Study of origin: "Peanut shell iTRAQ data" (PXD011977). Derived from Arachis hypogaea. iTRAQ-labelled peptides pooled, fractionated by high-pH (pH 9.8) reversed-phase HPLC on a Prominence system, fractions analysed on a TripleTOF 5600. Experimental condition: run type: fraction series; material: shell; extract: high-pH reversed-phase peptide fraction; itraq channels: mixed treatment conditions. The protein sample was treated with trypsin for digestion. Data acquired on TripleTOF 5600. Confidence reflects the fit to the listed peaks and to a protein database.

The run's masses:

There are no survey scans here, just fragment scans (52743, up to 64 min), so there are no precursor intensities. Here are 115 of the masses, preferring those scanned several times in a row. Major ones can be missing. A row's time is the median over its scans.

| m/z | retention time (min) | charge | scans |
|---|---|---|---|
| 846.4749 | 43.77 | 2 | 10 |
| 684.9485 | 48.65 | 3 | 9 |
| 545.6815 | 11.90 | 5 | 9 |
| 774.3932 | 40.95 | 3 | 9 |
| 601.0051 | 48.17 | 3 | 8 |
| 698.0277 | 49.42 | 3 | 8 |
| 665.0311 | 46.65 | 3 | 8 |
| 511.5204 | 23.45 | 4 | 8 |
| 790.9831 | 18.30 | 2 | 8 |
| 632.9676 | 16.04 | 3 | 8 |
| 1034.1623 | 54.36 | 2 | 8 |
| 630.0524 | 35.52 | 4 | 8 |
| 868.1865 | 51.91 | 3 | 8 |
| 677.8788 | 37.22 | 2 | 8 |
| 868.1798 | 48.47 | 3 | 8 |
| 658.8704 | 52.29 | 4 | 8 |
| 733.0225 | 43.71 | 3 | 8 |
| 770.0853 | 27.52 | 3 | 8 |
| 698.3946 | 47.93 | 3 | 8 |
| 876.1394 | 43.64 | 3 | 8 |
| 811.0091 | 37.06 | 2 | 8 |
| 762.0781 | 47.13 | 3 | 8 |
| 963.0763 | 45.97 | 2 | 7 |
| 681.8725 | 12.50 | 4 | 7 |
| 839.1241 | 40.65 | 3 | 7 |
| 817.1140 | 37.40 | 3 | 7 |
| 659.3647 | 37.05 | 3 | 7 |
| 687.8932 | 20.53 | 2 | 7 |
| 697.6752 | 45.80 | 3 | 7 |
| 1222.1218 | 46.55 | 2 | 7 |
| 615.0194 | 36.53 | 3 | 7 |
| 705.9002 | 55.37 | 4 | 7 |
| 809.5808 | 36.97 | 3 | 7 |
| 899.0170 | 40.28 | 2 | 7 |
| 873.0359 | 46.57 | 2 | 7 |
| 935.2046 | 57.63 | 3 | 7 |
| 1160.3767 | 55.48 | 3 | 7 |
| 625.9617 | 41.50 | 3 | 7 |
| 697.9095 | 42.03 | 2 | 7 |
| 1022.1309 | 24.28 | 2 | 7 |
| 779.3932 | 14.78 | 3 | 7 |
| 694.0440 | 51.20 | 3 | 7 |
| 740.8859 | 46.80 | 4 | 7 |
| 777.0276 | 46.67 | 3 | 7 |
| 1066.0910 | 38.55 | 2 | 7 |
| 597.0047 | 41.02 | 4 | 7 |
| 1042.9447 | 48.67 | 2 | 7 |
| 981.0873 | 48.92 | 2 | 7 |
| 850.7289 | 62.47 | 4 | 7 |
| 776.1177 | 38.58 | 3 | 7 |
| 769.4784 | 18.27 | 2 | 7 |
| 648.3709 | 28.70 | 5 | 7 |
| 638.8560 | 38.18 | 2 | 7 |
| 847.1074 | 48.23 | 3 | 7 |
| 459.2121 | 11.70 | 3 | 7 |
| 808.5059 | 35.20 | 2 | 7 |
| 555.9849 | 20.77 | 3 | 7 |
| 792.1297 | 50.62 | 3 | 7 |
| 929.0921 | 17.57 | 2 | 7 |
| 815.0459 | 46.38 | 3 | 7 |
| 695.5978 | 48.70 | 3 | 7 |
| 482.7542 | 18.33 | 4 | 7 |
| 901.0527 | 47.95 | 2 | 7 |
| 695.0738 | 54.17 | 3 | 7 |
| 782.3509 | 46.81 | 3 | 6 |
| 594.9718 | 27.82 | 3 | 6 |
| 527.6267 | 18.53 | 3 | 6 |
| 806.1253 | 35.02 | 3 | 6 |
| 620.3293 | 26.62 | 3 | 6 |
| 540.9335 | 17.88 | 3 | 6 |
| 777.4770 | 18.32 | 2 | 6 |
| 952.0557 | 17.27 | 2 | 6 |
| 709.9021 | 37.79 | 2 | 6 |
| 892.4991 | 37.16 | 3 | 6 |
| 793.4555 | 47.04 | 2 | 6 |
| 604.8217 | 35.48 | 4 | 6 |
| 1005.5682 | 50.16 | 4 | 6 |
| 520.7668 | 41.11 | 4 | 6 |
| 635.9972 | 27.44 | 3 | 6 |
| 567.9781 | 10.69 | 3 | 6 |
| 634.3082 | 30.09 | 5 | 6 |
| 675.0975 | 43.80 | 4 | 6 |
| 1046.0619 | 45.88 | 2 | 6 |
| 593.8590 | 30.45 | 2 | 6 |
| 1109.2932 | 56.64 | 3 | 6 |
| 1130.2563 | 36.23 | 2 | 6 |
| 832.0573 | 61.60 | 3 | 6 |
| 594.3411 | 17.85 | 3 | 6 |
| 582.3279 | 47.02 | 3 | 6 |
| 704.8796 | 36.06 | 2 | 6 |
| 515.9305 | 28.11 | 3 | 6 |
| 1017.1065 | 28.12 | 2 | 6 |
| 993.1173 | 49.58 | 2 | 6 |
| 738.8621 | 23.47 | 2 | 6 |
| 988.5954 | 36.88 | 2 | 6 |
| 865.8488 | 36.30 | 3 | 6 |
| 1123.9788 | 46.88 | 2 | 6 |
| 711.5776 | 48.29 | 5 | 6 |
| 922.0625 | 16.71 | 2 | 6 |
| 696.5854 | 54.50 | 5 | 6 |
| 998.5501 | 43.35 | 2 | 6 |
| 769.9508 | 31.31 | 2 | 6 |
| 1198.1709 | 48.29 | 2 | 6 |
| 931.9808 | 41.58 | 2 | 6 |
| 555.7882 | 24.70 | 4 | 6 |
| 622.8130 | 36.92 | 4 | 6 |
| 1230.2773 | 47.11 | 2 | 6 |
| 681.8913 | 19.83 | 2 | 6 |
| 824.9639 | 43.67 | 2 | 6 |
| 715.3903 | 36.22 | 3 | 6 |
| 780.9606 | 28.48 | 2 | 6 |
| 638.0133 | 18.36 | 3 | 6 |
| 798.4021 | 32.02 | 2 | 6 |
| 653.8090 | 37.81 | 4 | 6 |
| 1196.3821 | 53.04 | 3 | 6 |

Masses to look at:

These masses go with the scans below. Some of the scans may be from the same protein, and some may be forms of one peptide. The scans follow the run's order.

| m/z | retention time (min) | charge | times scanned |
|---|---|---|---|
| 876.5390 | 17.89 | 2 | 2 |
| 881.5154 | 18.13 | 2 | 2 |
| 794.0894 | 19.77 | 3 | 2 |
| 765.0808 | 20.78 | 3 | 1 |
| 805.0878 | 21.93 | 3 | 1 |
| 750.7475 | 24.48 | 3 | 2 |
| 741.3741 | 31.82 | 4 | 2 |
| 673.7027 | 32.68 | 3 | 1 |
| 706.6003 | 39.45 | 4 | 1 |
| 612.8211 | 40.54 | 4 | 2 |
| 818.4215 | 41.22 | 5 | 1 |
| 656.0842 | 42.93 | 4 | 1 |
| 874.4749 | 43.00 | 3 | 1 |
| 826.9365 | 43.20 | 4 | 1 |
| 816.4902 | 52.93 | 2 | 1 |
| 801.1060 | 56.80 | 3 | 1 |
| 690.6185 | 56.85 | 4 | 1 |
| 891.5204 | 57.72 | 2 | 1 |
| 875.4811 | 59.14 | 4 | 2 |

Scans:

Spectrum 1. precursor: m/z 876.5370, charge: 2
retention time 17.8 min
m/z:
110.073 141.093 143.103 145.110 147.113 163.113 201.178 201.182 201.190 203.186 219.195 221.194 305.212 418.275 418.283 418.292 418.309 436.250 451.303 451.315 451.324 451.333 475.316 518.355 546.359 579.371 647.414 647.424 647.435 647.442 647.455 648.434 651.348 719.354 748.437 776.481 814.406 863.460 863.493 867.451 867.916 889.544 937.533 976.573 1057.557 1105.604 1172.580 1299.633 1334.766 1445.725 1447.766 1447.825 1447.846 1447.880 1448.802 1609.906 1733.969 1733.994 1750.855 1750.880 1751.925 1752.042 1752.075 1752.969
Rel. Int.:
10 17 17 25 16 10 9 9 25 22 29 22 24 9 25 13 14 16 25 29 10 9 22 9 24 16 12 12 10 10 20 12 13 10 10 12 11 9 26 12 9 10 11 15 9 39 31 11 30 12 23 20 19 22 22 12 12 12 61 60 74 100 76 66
Peak assignments:
precursor 1752.04
b8 1105.60
y10 1334.77
y1 451.32
b6 863.49
intact tag 305.21
b3 546.36
b2 475.32
b7 976.57
b1 418.29
b4 647.41
y4 776.48
b5 748.44
y3 647.44
a3 518.36
Likeliest peptide: [+304.2054]-IGATTDLEPVK[+304.2054]
Match probability: 0.99

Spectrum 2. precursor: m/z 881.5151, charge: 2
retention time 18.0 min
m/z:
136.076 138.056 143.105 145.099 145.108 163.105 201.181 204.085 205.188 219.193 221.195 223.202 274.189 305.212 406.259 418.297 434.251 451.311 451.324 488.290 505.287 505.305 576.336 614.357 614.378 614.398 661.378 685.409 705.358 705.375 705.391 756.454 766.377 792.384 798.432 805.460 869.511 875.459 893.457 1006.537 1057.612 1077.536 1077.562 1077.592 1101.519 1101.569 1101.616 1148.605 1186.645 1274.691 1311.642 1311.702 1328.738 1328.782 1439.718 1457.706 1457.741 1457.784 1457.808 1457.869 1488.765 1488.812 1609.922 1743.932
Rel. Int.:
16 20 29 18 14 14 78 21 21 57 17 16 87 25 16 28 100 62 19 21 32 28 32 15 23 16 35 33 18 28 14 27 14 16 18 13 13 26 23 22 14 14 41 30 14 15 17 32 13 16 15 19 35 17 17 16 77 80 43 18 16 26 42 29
Peak assignments:
b1 434.25
b8 1077.56
y10 1328.74
y3 685.41
b3 576.34
b2 505.29
b9 1148.61
b4 705.38
y4 756.45
b6-H2O 875.46
intact tag 305.21
y2 614.38
b6 893.46
b7 1006.54
y10-NH3 1311.70
y1 451.32
a1 406.26
Imm-Y 136.08
y7 1057.61
y8 1186.65
Likeliest peptide: [+304.2054]-EAAESTLAAYK[+304.2054]
Match probability: 0.99

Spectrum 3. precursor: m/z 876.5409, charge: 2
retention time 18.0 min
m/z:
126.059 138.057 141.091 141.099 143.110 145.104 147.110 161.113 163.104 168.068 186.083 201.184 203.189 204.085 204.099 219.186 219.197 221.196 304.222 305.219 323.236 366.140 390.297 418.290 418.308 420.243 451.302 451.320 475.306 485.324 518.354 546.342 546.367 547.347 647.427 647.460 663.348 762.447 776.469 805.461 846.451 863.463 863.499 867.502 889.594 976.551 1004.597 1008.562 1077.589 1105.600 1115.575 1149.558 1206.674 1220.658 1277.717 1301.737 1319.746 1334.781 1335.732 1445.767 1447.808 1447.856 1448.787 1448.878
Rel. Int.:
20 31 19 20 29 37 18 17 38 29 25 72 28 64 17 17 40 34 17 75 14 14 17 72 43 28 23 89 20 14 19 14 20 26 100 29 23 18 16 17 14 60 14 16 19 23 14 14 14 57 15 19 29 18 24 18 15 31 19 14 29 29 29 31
Same precursor as scan 1 and at about the same time. Shared peaks include scan 1's b1, b2, b7, b8, y1, y3 and y4.
Peak assignments:
y3 647.43
y1 451.32
b1 418.29
b6 863.46
b8 1105.60
y8 1206.67
y9 1277.72
b7 976.55
b2 475.31
a3 518.35
b10 1301.74
a1 390.30
precursor-H2O++ 867.50
y4 776.47
b3 546.34
y6 1004.60
Likeliest peptide: [+304.2054]-IGATTDLEPVK[+304.2054]
Match probability: 0.99

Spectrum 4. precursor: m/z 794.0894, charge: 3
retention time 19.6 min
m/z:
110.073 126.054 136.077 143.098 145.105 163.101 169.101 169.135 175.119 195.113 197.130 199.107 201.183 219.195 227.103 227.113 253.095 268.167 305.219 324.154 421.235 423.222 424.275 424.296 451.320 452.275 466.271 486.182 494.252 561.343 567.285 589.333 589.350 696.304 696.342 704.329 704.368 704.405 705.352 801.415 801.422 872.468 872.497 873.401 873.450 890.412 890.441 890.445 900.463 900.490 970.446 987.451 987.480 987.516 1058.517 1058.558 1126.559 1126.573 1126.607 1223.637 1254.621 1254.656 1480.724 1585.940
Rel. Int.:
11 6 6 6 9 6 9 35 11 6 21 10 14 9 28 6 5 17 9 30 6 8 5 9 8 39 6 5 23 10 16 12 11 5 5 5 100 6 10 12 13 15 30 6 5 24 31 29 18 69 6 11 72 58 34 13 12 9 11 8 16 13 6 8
Peak assignments:
b3 704.37
y8 987.48
b5 900.49
b1 452.28
int(PV-CO) 169.14
y9 1058.52
y7 890.44
int(PEP) 324.15
a5 872.50
int(PE) 227.10
y8++ 494.25
int(PV) 197.13
int(PVA) 268.17
y4 567.29
y11 1254.66
b4 801.42
b2 589.33
y1 175.12
Imm-H 110.07
int(PE-CO) 199.11
a2 561.34
b7 1126.57
int(PVPE) 423.22
b8 1223.64
y8-NH3 970.45
int(PP) 195.11
y13 1480.72
y7-NH3 873.40
Imm-Y 136.08
int(HD) 253.10
y5 696.34
Likeliest peptide: [+304.2054]-FHDPVPEPVAPPPEYQTR
Match probability: 0.99

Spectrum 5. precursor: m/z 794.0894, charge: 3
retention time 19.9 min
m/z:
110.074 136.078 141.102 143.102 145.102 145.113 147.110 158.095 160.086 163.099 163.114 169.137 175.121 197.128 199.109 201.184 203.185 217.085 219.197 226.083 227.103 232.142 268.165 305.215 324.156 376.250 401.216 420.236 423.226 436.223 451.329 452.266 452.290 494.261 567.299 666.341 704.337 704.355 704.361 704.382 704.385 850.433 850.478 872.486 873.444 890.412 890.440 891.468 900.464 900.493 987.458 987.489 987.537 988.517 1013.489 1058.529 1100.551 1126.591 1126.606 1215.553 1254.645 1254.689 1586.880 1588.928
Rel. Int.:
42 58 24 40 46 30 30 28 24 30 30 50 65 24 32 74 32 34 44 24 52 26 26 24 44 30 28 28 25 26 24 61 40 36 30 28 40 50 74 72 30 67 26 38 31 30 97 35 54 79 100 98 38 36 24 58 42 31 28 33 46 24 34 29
Same precursor as scan 4 and at about the same time. The peaks in common include that scan's b3, b5, b7, y1, y7, y8, y9 and y11.
Peak assignments:
y8 987.49
y7 890.44
b5 900.49
b3 704.36
y1 175.12
Imm-Y 136.08
y9 1058.53
y11 1254.65
int(PEP) 324.16
Imm-H 110.07
int(PEPVA) 494.26
b7 1126.59
y4 567.30
b4++ 401.22
y1-NH3 158.10
int(PVA) 268.17
int(PVPE) 423.23
intact tag 305.22
Likeliest peptide: [+304.2054]-FHDPVPEPVAPPPEYQTR
Match probability: 0.99

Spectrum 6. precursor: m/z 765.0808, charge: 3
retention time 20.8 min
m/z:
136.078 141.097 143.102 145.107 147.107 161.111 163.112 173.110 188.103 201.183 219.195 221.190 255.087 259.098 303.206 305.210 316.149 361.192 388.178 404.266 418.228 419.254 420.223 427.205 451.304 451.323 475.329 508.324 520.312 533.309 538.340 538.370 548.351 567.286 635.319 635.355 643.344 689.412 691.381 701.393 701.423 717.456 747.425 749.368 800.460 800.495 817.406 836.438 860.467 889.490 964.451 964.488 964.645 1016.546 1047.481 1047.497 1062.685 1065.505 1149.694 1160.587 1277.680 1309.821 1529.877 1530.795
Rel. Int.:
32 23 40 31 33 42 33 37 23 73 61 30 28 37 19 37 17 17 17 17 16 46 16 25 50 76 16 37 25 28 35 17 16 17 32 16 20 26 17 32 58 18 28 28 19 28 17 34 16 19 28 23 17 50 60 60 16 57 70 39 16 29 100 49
Peak assignments:
y1 451.32
b7-H2O 1047.50
y3 701.42
b7 1065.51
y6 1016.55
b1 419.25
b8-H2O 1160.59
intact tag 305.21
y2 538.34
Imm-Y 136.08
b3 635.32
b4 749.37
b6 964.45
y4 800.50
b2 520.31
int(VSE) 316.15
b9 1277.68
Likeliest peptide: [+304.2054]-NTDNSQTLVSEVYSK[+304.2054]
Match probability: 0.99

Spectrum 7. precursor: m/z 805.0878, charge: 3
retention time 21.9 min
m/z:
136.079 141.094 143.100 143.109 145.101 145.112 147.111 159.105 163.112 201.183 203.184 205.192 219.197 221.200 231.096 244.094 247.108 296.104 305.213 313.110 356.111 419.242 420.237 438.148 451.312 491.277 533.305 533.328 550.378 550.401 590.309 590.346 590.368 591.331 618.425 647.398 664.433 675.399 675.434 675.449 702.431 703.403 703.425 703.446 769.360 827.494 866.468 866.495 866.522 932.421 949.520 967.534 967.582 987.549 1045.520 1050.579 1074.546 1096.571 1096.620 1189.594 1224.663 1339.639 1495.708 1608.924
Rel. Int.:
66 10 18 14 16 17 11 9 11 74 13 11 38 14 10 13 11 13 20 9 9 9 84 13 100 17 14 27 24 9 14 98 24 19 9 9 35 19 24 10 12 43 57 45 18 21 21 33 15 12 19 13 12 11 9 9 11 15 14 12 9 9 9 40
Peak assignments:
y1 451.31
b3 590.35
b1 420.24
b4 703.43
y3 664.43
b5 866.50
b2 533.33
a4 675.43
y2 550.38
y4 827.49
intact tag 305.21
b6-H2O 949.52
b7 1096.57
b6 967.53
y7 1189.59
y6 1074.55
y3-NH3 647.40
b8 1224.66
Likeliest peptide: [+304.2054]-DLGIYTEQDSC[+57.0215]YNVK[+304.2054]
Match probability: 0.99

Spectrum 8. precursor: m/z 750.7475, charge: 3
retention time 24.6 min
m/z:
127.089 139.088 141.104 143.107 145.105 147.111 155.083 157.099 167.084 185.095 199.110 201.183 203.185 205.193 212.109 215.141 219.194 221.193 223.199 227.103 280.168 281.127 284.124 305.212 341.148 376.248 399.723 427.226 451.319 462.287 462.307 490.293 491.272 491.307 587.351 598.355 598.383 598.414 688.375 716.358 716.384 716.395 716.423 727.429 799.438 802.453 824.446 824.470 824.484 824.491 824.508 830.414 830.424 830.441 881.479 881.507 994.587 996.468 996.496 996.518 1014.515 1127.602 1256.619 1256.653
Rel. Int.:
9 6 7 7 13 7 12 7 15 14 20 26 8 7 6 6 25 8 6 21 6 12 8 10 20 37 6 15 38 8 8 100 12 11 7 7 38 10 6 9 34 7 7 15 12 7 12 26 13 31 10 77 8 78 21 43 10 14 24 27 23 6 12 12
Peak assignments:
b2 490.29
y5 881.51
y1 451.32
y2 598.38
b1 376.25
b4 716.38
b7-H2O 996.50
b7 1014.52
int(NPE) 341.15
y3 727.43
y4 824.48
b9 1256.65
y6 994.59
intact tag 305.21
int(GPE) 284.12
b5 830.42
b3 587.35
b8 1127.60
Likeliest peptide: [+304.2054]-ANPENPSIELGPEFK[+304.2054]
Match probability: 0.99

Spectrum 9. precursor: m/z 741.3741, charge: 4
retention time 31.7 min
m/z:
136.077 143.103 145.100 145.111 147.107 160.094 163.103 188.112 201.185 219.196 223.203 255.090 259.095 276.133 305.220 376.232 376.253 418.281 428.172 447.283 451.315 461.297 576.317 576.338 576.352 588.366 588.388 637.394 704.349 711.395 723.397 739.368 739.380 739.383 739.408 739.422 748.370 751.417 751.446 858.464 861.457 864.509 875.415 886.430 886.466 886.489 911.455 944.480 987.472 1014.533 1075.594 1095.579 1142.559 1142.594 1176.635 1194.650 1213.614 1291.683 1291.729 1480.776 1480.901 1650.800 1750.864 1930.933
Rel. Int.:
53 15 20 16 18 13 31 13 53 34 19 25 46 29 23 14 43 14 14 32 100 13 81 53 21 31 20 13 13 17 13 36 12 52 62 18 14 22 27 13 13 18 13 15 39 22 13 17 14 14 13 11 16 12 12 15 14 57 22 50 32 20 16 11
Peak assignments:
y1 451.32
y8 1291.68
Imm-Y 136.08
b3 576.34
b4 739.38
b1 376.25
b5 886.47
b2 447.28
y3 751.45
y2 588.39
y11 1650.80
y4 864.51
b13-H2O 1750.86
y7 1194.65
y3++ 376.23
b6 1014.53
b8 1213.61
y7-H2O 1176.64
b7 1142.59
y14-H2O 1930.93
Likeliest peptide: [+304.2054]-AAEYFQQAVDEDPSNELYHK[+304.2054]
Match probability: 0.99

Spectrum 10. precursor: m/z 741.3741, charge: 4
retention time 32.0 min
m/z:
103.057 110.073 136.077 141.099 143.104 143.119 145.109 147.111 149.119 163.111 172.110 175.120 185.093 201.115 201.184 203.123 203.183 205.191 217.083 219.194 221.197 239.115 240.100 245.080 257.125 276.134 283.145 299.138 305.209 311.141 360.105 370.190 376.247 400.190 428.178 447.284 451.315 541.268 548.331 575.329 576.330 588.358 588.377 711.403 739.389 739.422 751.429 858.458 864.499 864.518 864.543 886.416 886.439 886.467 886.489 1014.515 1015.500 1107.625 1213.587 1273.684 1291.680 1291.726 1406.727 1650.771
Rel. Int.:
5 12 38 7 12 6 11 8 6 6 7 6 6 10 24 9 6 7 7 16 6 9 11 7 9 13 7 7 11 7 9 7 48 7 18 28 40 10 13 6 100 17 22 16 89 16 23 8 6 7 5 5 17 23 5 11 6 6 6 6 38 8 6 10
Same precursor as scan 9 and at about the same time. Recurring here: scan 9's b6, b8, y1, y2, y3, y4, y8 and y11.
Peak assignments:
b3 576.33
b4 739.39
b1 376.25
y1 451.32
y8 1291.68
Imm-Y 136.08
b2 447.28
y3 751.43
b5 886.47
y2 588.38
int(PSNE) 428.18
a3 548.33
int(FQ) 276.13
Imm-H 110.07
b6 1014.52
intact tag 305.21
y11 1650.77
int(QQ) 257.13
a5 858.46
y4 864.52
y6 1107.63
y8-H2O 1273.68
int(PS) 185.09
b8 1213.59
y9 1406.73
Likeliest peptide: [+304.2054]-AAEYFQQAVDEDPSNELYHK[+304.2054]
Match probability: 0.99

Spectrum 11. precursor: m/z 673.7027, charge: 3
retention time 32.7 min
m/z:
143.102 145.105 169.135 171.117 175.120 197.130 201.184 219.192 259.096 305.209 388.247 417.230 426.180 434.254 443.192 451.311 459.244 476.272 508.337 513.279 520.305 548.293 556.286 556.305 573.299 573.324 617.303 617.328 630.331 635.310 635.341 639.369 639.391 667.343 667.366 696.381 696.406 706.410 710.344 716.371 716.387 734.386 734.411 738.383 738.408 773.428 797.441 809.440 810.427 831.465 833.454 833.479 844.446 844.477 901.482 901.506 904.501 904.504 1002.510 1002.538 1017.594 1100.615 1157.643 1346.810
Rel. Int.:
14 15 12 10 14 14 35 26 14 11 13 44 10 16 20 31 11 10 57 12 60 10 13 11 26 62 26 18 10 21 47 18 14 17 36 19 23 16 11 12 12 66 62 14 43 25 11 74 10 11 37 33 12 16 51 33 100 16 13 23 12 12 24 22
Peak assignments:
b5 734.39
y5 573.32
a3 520.31
y9 901.48
b4 635.34
b6 833.48
y7 773.43
b10-H2O 1157.64
y10 1002.54
b4-H2O 617.33
b1 434.25
b7 904.50
a5 706.41
y8 844.48
y1 175.12
y5-NH3 556.29
b8 1017.59
b9-H2O 1100.62
b5-H2O 716.39
y4-NH3 459.24
b3 548.29
Likeliest peptide: [+304.2054]-EGGSVVALTGAVTPPGFR
Match probability: 0.99

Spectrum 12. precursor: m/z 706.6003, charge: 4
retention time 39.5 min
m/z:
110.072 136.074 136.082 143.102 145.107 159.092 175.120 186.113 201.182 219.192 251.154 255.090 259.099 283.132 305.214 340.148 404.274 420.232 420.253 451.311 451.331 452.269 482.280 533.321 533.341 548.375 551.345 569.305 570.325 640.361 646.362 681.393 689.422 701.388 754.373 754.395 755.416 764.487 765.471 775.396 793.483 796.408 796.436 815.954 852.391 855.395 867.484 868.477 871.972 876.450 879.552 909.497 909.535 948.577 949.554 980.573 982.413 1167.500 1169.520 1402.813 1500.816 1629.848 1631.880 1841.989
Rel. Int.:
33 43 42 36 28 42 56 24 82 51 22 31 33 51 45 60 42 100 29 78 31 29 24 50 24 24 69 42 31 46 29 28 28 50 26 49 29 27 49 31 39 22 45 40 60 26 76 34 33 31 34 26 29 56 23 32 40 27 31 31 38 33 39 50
Peak assignments:
b1 420.23
y1 175.12
intact tag 305.21
Imm-Y 136.07
y7 775.40
y8 876.45
y6 646.36
Likeliest peptide: [+304.2054]-DNYSAVAYFASEEPVTEGSLVDR
Match probability: 0.60

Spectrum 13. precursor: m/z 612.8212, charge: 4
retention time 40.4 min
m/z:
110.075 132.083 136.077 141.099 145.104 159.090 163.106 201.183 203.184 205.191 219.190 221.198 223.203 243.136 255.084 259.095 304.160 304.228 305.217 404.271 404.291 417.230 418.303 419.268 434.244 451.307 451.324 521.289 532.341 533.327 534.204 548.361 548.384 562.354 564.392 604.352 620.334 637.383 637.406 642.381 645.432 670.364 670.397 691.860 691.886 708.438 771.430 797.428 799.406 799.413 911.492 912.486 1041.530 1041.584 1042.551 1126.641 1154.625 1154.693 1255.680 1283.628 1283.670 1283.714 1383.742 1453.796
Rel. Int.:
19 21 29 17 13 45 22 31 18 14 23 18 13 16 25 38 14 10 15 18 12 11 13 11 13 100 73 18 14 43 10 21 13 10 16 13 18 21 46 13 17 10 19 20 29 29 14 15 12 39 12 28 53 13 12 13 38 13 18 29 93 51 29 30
Peak assignments:
b8 1283.67
y1 451.32
y2 637.41
Imm-W 159.09
b2 533.33
b4 799.41
b7 1154.63
b10 1453.80
b9++ 691.89
y3 708.44
Imm-H 110.08
b3 670.40
b6++ 521.29
b12-H2O++ 797.43
intact tag 305.22
a3 642.38
b1 404.29
Likeliest peptide: [+304.2054]-VEHELELEVAASEAWK[+304.2054]
Match probability: 0.99

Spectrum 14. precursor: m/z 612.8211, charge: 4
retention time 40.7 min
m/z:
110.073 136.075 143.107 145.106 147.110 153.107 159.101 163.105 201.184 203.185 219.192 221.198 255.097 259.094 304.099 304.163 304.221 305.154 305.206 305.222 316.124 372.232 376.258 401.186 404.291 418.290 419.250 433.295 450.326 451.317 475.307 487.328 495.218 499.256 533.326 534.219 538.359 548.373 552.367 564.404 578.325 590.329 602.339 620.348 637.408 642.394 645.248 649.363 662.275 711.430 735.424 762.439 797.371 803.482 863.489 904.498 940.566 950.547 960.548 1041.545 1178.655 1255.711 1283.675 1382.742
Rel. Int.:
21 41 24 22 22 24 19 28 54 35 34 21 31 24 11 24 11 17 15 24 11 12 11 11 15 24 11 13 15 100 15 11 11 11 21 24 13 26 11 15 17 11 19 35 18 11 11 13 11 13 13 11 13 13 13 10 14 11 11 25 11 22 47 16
The same precursor as scan 13 and at about the same time. The peaks in common include that scan's b2, b8, y1 and y2.
Peak assignments:
y1 451.32
b8 1283.68
b6 1041.55
Imm-H 110.07
b2 533.33
y2 637.41
b9 1382.74
y4++ 419.25
a3 642.39
Likeliest peptide: [+304.2054]-VEHELELEVAASEAWK[+304.2054]
Match probability: 0.75

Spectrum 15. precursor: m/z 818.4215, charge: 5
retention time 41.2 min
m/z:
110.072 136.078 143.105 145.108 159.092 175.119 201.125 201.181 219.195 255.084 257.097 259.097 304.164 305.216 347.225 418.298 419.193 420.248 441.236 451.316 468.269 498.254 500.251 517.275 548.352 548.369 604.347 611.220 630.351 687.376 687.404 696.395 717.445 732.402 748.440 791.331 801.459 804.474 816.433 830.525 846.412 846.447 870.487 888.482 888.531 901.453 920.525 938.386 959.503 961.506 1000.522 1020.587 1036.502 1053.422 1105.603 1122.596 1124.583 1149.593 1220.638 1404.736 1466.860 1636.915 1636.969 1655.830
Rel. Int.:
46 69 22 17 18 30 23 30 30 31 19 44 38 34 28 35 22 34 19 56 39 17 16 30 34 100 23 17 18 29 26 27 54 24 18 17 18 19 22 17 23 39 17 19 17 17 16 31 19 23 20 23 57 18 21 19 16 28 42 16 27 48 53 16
Peak assignments:
Imm-Y 136.08
y9 1036.50
Imm-H 110.07
b1 468.27
y2 304.16
y1 175.12
y4 517.28
y6 687.38
b3 696.40
y7 816.43
Imm-W 159.09
y5 630.35
y4-NH3 500.25
Likeliest peptide: [+304.2054]-YLDSSNQWLVRPVLETHGWDHDVGYEGLNVER
Match probability: 0.90

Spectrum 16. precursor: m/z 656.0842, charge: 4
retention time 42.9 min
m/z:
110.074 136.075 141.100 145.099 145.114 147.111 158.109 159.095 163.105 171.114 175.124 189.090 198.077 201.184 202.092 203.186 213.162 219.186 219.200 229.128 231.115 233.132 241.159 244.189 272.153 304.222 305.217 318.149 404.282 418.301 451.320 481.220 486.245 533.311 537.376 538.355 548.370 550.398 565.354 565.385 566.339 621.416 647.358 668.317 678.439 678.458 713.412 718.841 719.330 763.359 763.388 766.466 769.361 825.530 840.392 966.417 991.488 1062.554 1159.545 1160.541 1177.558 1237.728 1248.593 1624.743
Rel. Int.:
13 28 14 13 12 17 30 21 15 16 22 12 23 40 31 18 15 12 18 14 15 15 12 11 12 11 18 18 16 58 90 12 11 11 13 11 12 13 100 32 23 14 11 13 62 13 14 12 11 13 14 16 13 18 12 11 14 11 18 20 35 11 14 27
Peak assignments:
b2 565.35
b1 418.30
y10 1177.56
y15 1624.74
y10-NH3 1160.54
b4 825.53
y10-H2O 1159.55
y11 1248.59
b3 678.46
y14++ 769.36
y12++ 668.32
a2 537.38
y13++ 718.84
y8-NH3 966.42
Likeliest peptide: [+304.2054]-LFLFTASTTSAPPSFSTDRDR
Match probability: 0.99

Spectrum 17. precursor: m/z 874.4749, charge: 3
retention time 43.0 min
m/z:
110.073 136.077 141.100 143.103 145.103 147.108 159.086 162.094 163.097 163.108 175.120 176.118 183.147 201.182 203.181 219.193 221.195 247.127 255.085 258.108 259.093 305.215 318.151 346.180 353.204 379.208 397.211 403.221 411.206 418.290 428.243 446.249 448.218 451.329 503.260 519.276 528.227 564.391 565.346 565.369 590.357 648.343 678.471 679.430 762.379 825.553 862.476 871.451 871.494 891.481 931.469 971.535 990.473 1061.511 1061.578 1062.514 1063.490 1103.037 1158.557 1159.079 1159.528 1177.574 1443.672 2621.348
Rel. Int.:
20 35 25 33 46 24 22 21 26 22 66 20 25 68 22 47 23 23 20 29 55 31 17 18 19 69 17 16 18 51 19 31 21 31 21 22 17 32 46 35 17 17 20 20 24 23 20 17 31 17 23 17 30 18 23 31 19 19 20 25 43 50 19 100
Peak assignments:
y1 175.12
y10 1177.57
b2 565.37
y9-H2O 1062.51
y3 446.25
intact tag 305.22
y9-NH3 1063.49
y3-H2O 428.24
Likeliest peptide: [+304.2054]-LFLFTASTTSAPPSFSTDRDR
Match probability: 0.90

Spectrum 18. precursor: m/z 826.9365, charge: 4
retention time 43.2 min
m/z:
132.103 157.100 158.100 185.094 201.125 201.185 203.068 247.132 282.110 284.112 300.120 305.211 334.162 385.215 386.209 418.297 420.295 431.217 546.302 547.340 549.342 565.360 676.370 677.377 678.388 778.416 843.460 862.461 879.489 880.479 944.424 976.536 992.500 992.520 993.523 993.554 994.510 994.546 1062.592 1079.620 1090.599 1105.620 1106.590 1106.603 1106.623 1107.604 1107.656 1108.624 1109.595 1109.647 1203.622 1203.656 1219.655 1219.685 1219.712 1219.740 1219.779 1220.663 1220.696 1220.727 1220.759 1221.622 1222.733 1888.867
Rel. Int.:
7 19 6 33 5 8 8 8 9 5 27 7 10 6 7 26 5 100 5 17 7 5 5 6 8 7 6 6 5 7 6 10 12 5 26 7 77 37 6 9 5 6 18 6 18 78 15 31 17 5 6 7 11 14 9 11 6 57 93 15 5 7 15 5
Peak assignments: no ion series assigned
Likeliest peptide: unidentified

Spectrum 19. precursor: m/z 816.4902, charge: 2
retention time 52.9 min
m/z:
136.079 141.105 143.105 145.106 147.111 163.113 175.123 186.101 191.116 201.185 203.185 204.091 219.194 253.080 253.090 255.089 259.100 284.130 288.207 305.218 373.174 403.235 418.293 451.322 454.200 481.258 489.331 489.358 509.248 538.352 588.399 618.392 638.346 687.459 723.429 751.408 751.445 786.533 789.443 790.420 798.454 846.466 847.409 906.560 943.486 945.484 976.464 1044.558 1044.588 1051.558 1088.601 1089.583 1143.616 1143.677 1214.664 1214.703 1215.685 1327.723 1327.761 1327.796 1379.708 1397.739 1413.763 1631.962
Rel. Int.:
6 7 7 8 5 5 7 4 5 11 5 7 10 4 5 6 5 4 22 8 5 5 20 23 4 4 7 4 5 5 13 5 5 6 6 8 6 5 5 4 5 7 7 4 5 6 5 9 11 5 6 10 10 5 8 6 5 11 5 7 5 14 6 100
Peak assignments:
y2 288.21
b1 418.29
b3 588.40
y11 1143.62
y10 1044.56
y12 1214.66
b2 489.33
y9 945.48
b4 687.46
y3 403.24
b5 786.53
Likeliest peptide: [+304.2054]-IAVVVGAVTDDIR
Match probability: 0.99

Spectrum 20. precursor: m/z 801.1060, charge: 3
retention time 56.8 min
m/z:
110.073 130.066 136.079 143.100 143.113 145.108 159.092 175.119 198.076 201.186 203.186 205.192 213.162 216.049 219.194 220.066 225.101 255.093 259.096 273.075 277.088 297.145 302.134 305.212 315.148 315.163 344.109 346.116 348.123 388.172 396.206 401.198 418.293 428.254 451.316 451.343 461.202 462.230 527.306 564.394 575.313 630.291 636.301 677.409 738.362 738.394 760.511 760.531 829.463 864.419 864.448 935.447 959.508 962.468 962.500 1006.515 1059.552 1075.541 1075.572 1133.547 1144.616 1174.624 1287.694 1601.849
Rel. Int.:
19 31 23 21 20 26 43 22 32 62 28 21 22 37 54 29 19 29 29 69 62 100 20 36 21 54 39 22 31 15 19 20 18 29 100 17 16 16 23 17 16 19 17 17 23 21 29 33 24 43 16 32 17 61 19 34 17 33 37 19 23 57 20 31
Peak assignments:
y1 451.32
Imm-W 159.09
b5 864.42
intact tag 305.21
b7 1006.52
y4 760.53
b6 935.45
b3 636.30
y2 564.39
Likeliest peptide: [+304.2054]-SDELDAAWSLFTPVLK[+304.2054] selected as M+1
Match probability: 0.55

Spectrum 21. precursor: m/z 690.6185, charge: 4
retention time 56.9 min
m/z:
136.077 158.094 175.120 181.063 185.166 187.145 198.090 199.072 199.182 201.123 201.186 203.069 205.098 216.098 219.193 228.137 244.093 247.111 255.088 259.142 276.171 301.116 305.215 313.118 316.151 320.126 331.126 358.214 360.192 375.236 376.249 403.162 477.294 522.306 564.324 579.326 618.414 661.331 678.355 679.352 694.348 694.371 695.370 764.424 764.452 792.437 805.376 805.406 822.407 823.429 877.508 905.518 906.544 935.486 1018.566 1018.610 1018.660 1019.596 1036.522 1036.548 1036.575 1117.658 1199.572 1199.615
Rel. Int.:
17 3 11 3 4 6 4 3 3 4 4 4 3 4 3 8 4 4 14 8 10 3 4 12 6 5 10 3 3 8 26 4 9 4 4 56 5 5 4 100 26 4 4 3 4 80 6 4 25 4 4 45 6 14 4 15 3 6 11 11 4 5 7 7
Peak assignments:
b4 679.35
b5 792.44
y5 579.33
b6 905.52
y6 694.35
b1 376.25
y7 822.41
Imm-Y 136.08
b7 1018.61
y8 935.49
y9 1036.55
y1 175.12
y2 276.17
int(QSD) 331.13
b2 477.29
y2-NH3 259.14
y3 375.24
y10 1199.62
int(SDL) 316.15
y7-NH3 805.38
b8 1117.66
y4 522.31
b3 564.32
int(VT) 201.12
int(QS) 216.10
int(QD) 244.09
y3-NH3 358.21
y1-NH3 158.09
int(GF) 205.10
Likeliest peptide: [+304.2054]-ATSDLLLVQSDLYTLQDGFVTR
Match probability: 0.99

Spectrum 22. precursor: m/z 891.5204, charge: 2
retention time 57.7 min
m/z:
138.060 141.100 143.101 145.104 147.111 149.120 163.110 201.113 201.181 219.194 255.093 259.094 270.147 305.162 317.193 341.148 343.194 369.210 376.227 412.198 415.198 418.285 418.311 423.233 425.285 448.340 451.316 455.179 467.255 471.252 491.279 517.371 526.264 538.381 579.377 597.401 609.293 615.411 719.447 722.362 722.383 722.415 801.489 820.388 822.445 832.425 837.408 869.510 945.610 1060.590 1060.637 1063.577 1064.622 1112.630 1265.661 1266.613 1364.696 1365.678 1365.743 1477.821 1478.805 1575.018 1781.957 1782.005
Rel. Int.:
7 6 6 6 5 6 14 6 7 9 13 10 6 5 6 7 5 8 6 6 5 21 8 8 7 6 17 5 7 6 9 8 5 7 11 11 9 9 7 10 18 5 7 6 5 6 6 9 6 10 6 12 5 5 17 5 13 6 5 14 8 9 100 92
Peak assignments:
precursor 1782.01
y6 722.38
y11 1265.66
y12 1364.70
y9 1063.58
y5 609.29
b2 517.37
y3 423.23
y7-NH3 820.39
y7 837.41
b6 945.61
b7 1060.64
Likeliest peptide: [+304.2054]-LVSDLLDIGEFTR
Match probability: 0.99

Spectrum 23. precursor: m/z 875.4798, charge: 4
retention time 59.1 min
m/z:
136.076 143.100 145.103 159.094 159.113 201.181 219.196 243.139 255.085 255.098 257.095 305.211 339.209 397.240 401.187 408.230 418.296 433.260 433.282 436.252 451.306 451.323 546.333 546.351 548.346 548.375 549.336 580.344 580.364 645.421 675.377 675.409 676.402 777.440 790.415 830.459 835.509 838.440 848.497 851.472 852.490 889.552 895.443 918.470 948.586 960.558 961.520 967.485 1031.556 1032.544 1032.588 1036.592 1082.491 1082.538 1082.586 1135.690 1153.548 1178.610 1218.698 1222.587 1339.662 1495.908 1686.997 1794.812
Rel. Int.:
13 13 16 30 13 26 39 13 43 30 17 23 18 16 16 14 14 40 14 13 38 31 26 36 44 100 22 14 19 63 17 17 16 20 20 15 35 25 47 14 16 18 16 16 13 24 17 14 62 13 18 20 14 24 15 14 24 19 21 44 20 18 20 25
Peak assignments:
y2 548.38
b8-H2O 1222.59
b2 546.35
y5 835.51
y1 451.32
Imm-W 159.09
b7 1153.55
b6 1082.54
intact tag 305.21
b9 1339.66
y14 1687.00
b3 675.41
b5 967.49
y6 948.59
Imm-Y 136.08
Likeliest peptide: [+304.2054]-QIEYEDASVDATWPLGSAIEAISSLPK[+304.2054]
Match probability: 0.90

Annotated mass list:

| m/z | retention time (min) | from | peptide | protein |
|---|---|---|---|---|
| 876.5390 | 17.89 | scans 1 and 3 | [+304.2054]-IGATTDLEPVK[+304.2054] | Pectinesterase (A0A445EHF2) |
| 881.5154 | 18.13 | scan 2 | [+304.2054]-EAAESTLAAYK[+304.2054] | 14-3-3 domain-containing protein (A0A445BTG1) |
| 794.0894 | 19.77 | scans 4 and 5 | [+304.2054]-FHDPVPEPVAPPPEYQTR | PB1 domain-containing protein (A0A444ZX26) |
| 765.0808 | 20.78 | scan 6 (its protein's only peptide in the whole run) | [+304.2054]-NTDNSQTLVSEVYSK[+304.2054] | Cleavage and polyadenylation specificity factor 160 kDa subunit (A0A445D4U0) (rests on one peptide) |
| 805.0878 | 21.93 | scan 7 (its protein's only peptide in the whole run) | [+304.2054]-DLGIYTEQDSC[+57.0215]YNVK[+304.2054] | Neprosin PEP catalytic domain-containing protein (A0A445CF72) (rests on one peptide) |
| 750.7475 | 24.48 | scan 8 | [+304.2054]-ANPENPSIELGPEFK[+304.2054] | UTP--glucose-1-phosphate uridylyltransferase (A0A445DQ58) |
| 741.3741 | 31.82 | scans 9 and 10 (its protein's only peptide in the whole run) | [+304.2054]-AAEYFQQAVDEDPSNELYHK[+304.2054] | Mitochondrial import receptor subunit TOM20 (A0A444X9R9) (rests on one peptide) |
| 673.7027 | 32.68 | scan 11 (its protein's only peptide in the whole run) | [+304.2054]-EGGSVVALTGAVTPPGFR | Enoyl reductase (ER) domain-containing protein (A0A444ZV87) (rests on one peptide) |
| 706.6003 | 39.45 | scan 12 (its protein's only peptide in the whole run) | [+304.2054]-DNYSAVAYFASEEPVTEGSLVDR (uncertain) | Protein ENHANCED DISEASE RESISTANCE 2 C-terminal domain-containing protein (A0A444Y8L5), if the peptide is right (rests on one peptide) |
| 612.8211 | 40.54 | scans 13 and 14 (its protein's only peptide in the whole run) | [+304.2054]-VEHELELEVAASEAWK[+304.2054] | Bet v I/Major latex protein domain-containing protein (A0A445A773) (rests on one peptide) |
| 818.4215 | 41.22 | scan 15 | [+304.2054]-YLDSSNQWLVRPVLETHGWDHDVGYEGLNVER | AIG1-type G domain-containing protein (A0A445EC73) |
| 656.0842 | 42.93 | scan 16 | [+304.2054]-LFLFTASTTSAPPSFSTDRDR | PB1 domain-containing protein (A0A444ZX26) |
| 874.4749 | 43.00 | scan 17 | [+304.2054]-LFLFTASTTSAPPSFSTDRDR | PB1 domain-containing protein (A0A444ZX26) |
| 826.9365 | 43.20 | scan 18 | unknown | - |
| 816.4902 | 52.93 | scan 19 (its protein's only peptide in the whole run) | [+304.2054]-IAVVVGAVTDDIR | Large ribosomal subunit protein uL15/eL18 domain-containing protein (A0A445CMH8) (rests on one peptide) |
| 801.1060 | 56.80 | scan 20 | [+304.2054]-SDELDAAWSLFTPVLK[+304.2054] selected as M+1 (uncertain) | Glucose-6-phosphate 1-dehydrogenase (A0A445DAE4), if the peptide is right |
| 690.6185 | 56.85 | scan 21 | [+304.2054]-ATSDLLLVQSDLYTLQDGFVTR | UTP--glucose-1-phosphate uridylyltransferase (A0A445DQ58) |
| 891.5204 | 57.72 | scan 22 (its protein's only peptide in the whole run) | [+304.2054]-LVSDLLDIGEFTR | Methyltransferase (A0A445CG24) (rests on one peptide) |
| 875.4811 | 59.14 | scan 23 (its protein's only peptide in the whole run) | [+304.2054]-QIEYEDASVDATWPLGSAIEAISSLPK[+304.2054] | Apyrase (A0A444YRM2) (rests on one peptide) |

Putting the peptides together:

- Scans 4, 5, 16 and 17: 2 peptides of PB1 domain-containing protein (Ahy_B03g063320, A0A444ZX26). These scans cover residues 143-163 and 215-232 of its 492 residues.
- Scans 8 and 21: 2 peptides of UTP--glucose-1-phosphate uridylyltransferase (Ahy_A03g011249, A0A445DQ58). These scans cover residues 367-388 and 393-407 of its 475 residues.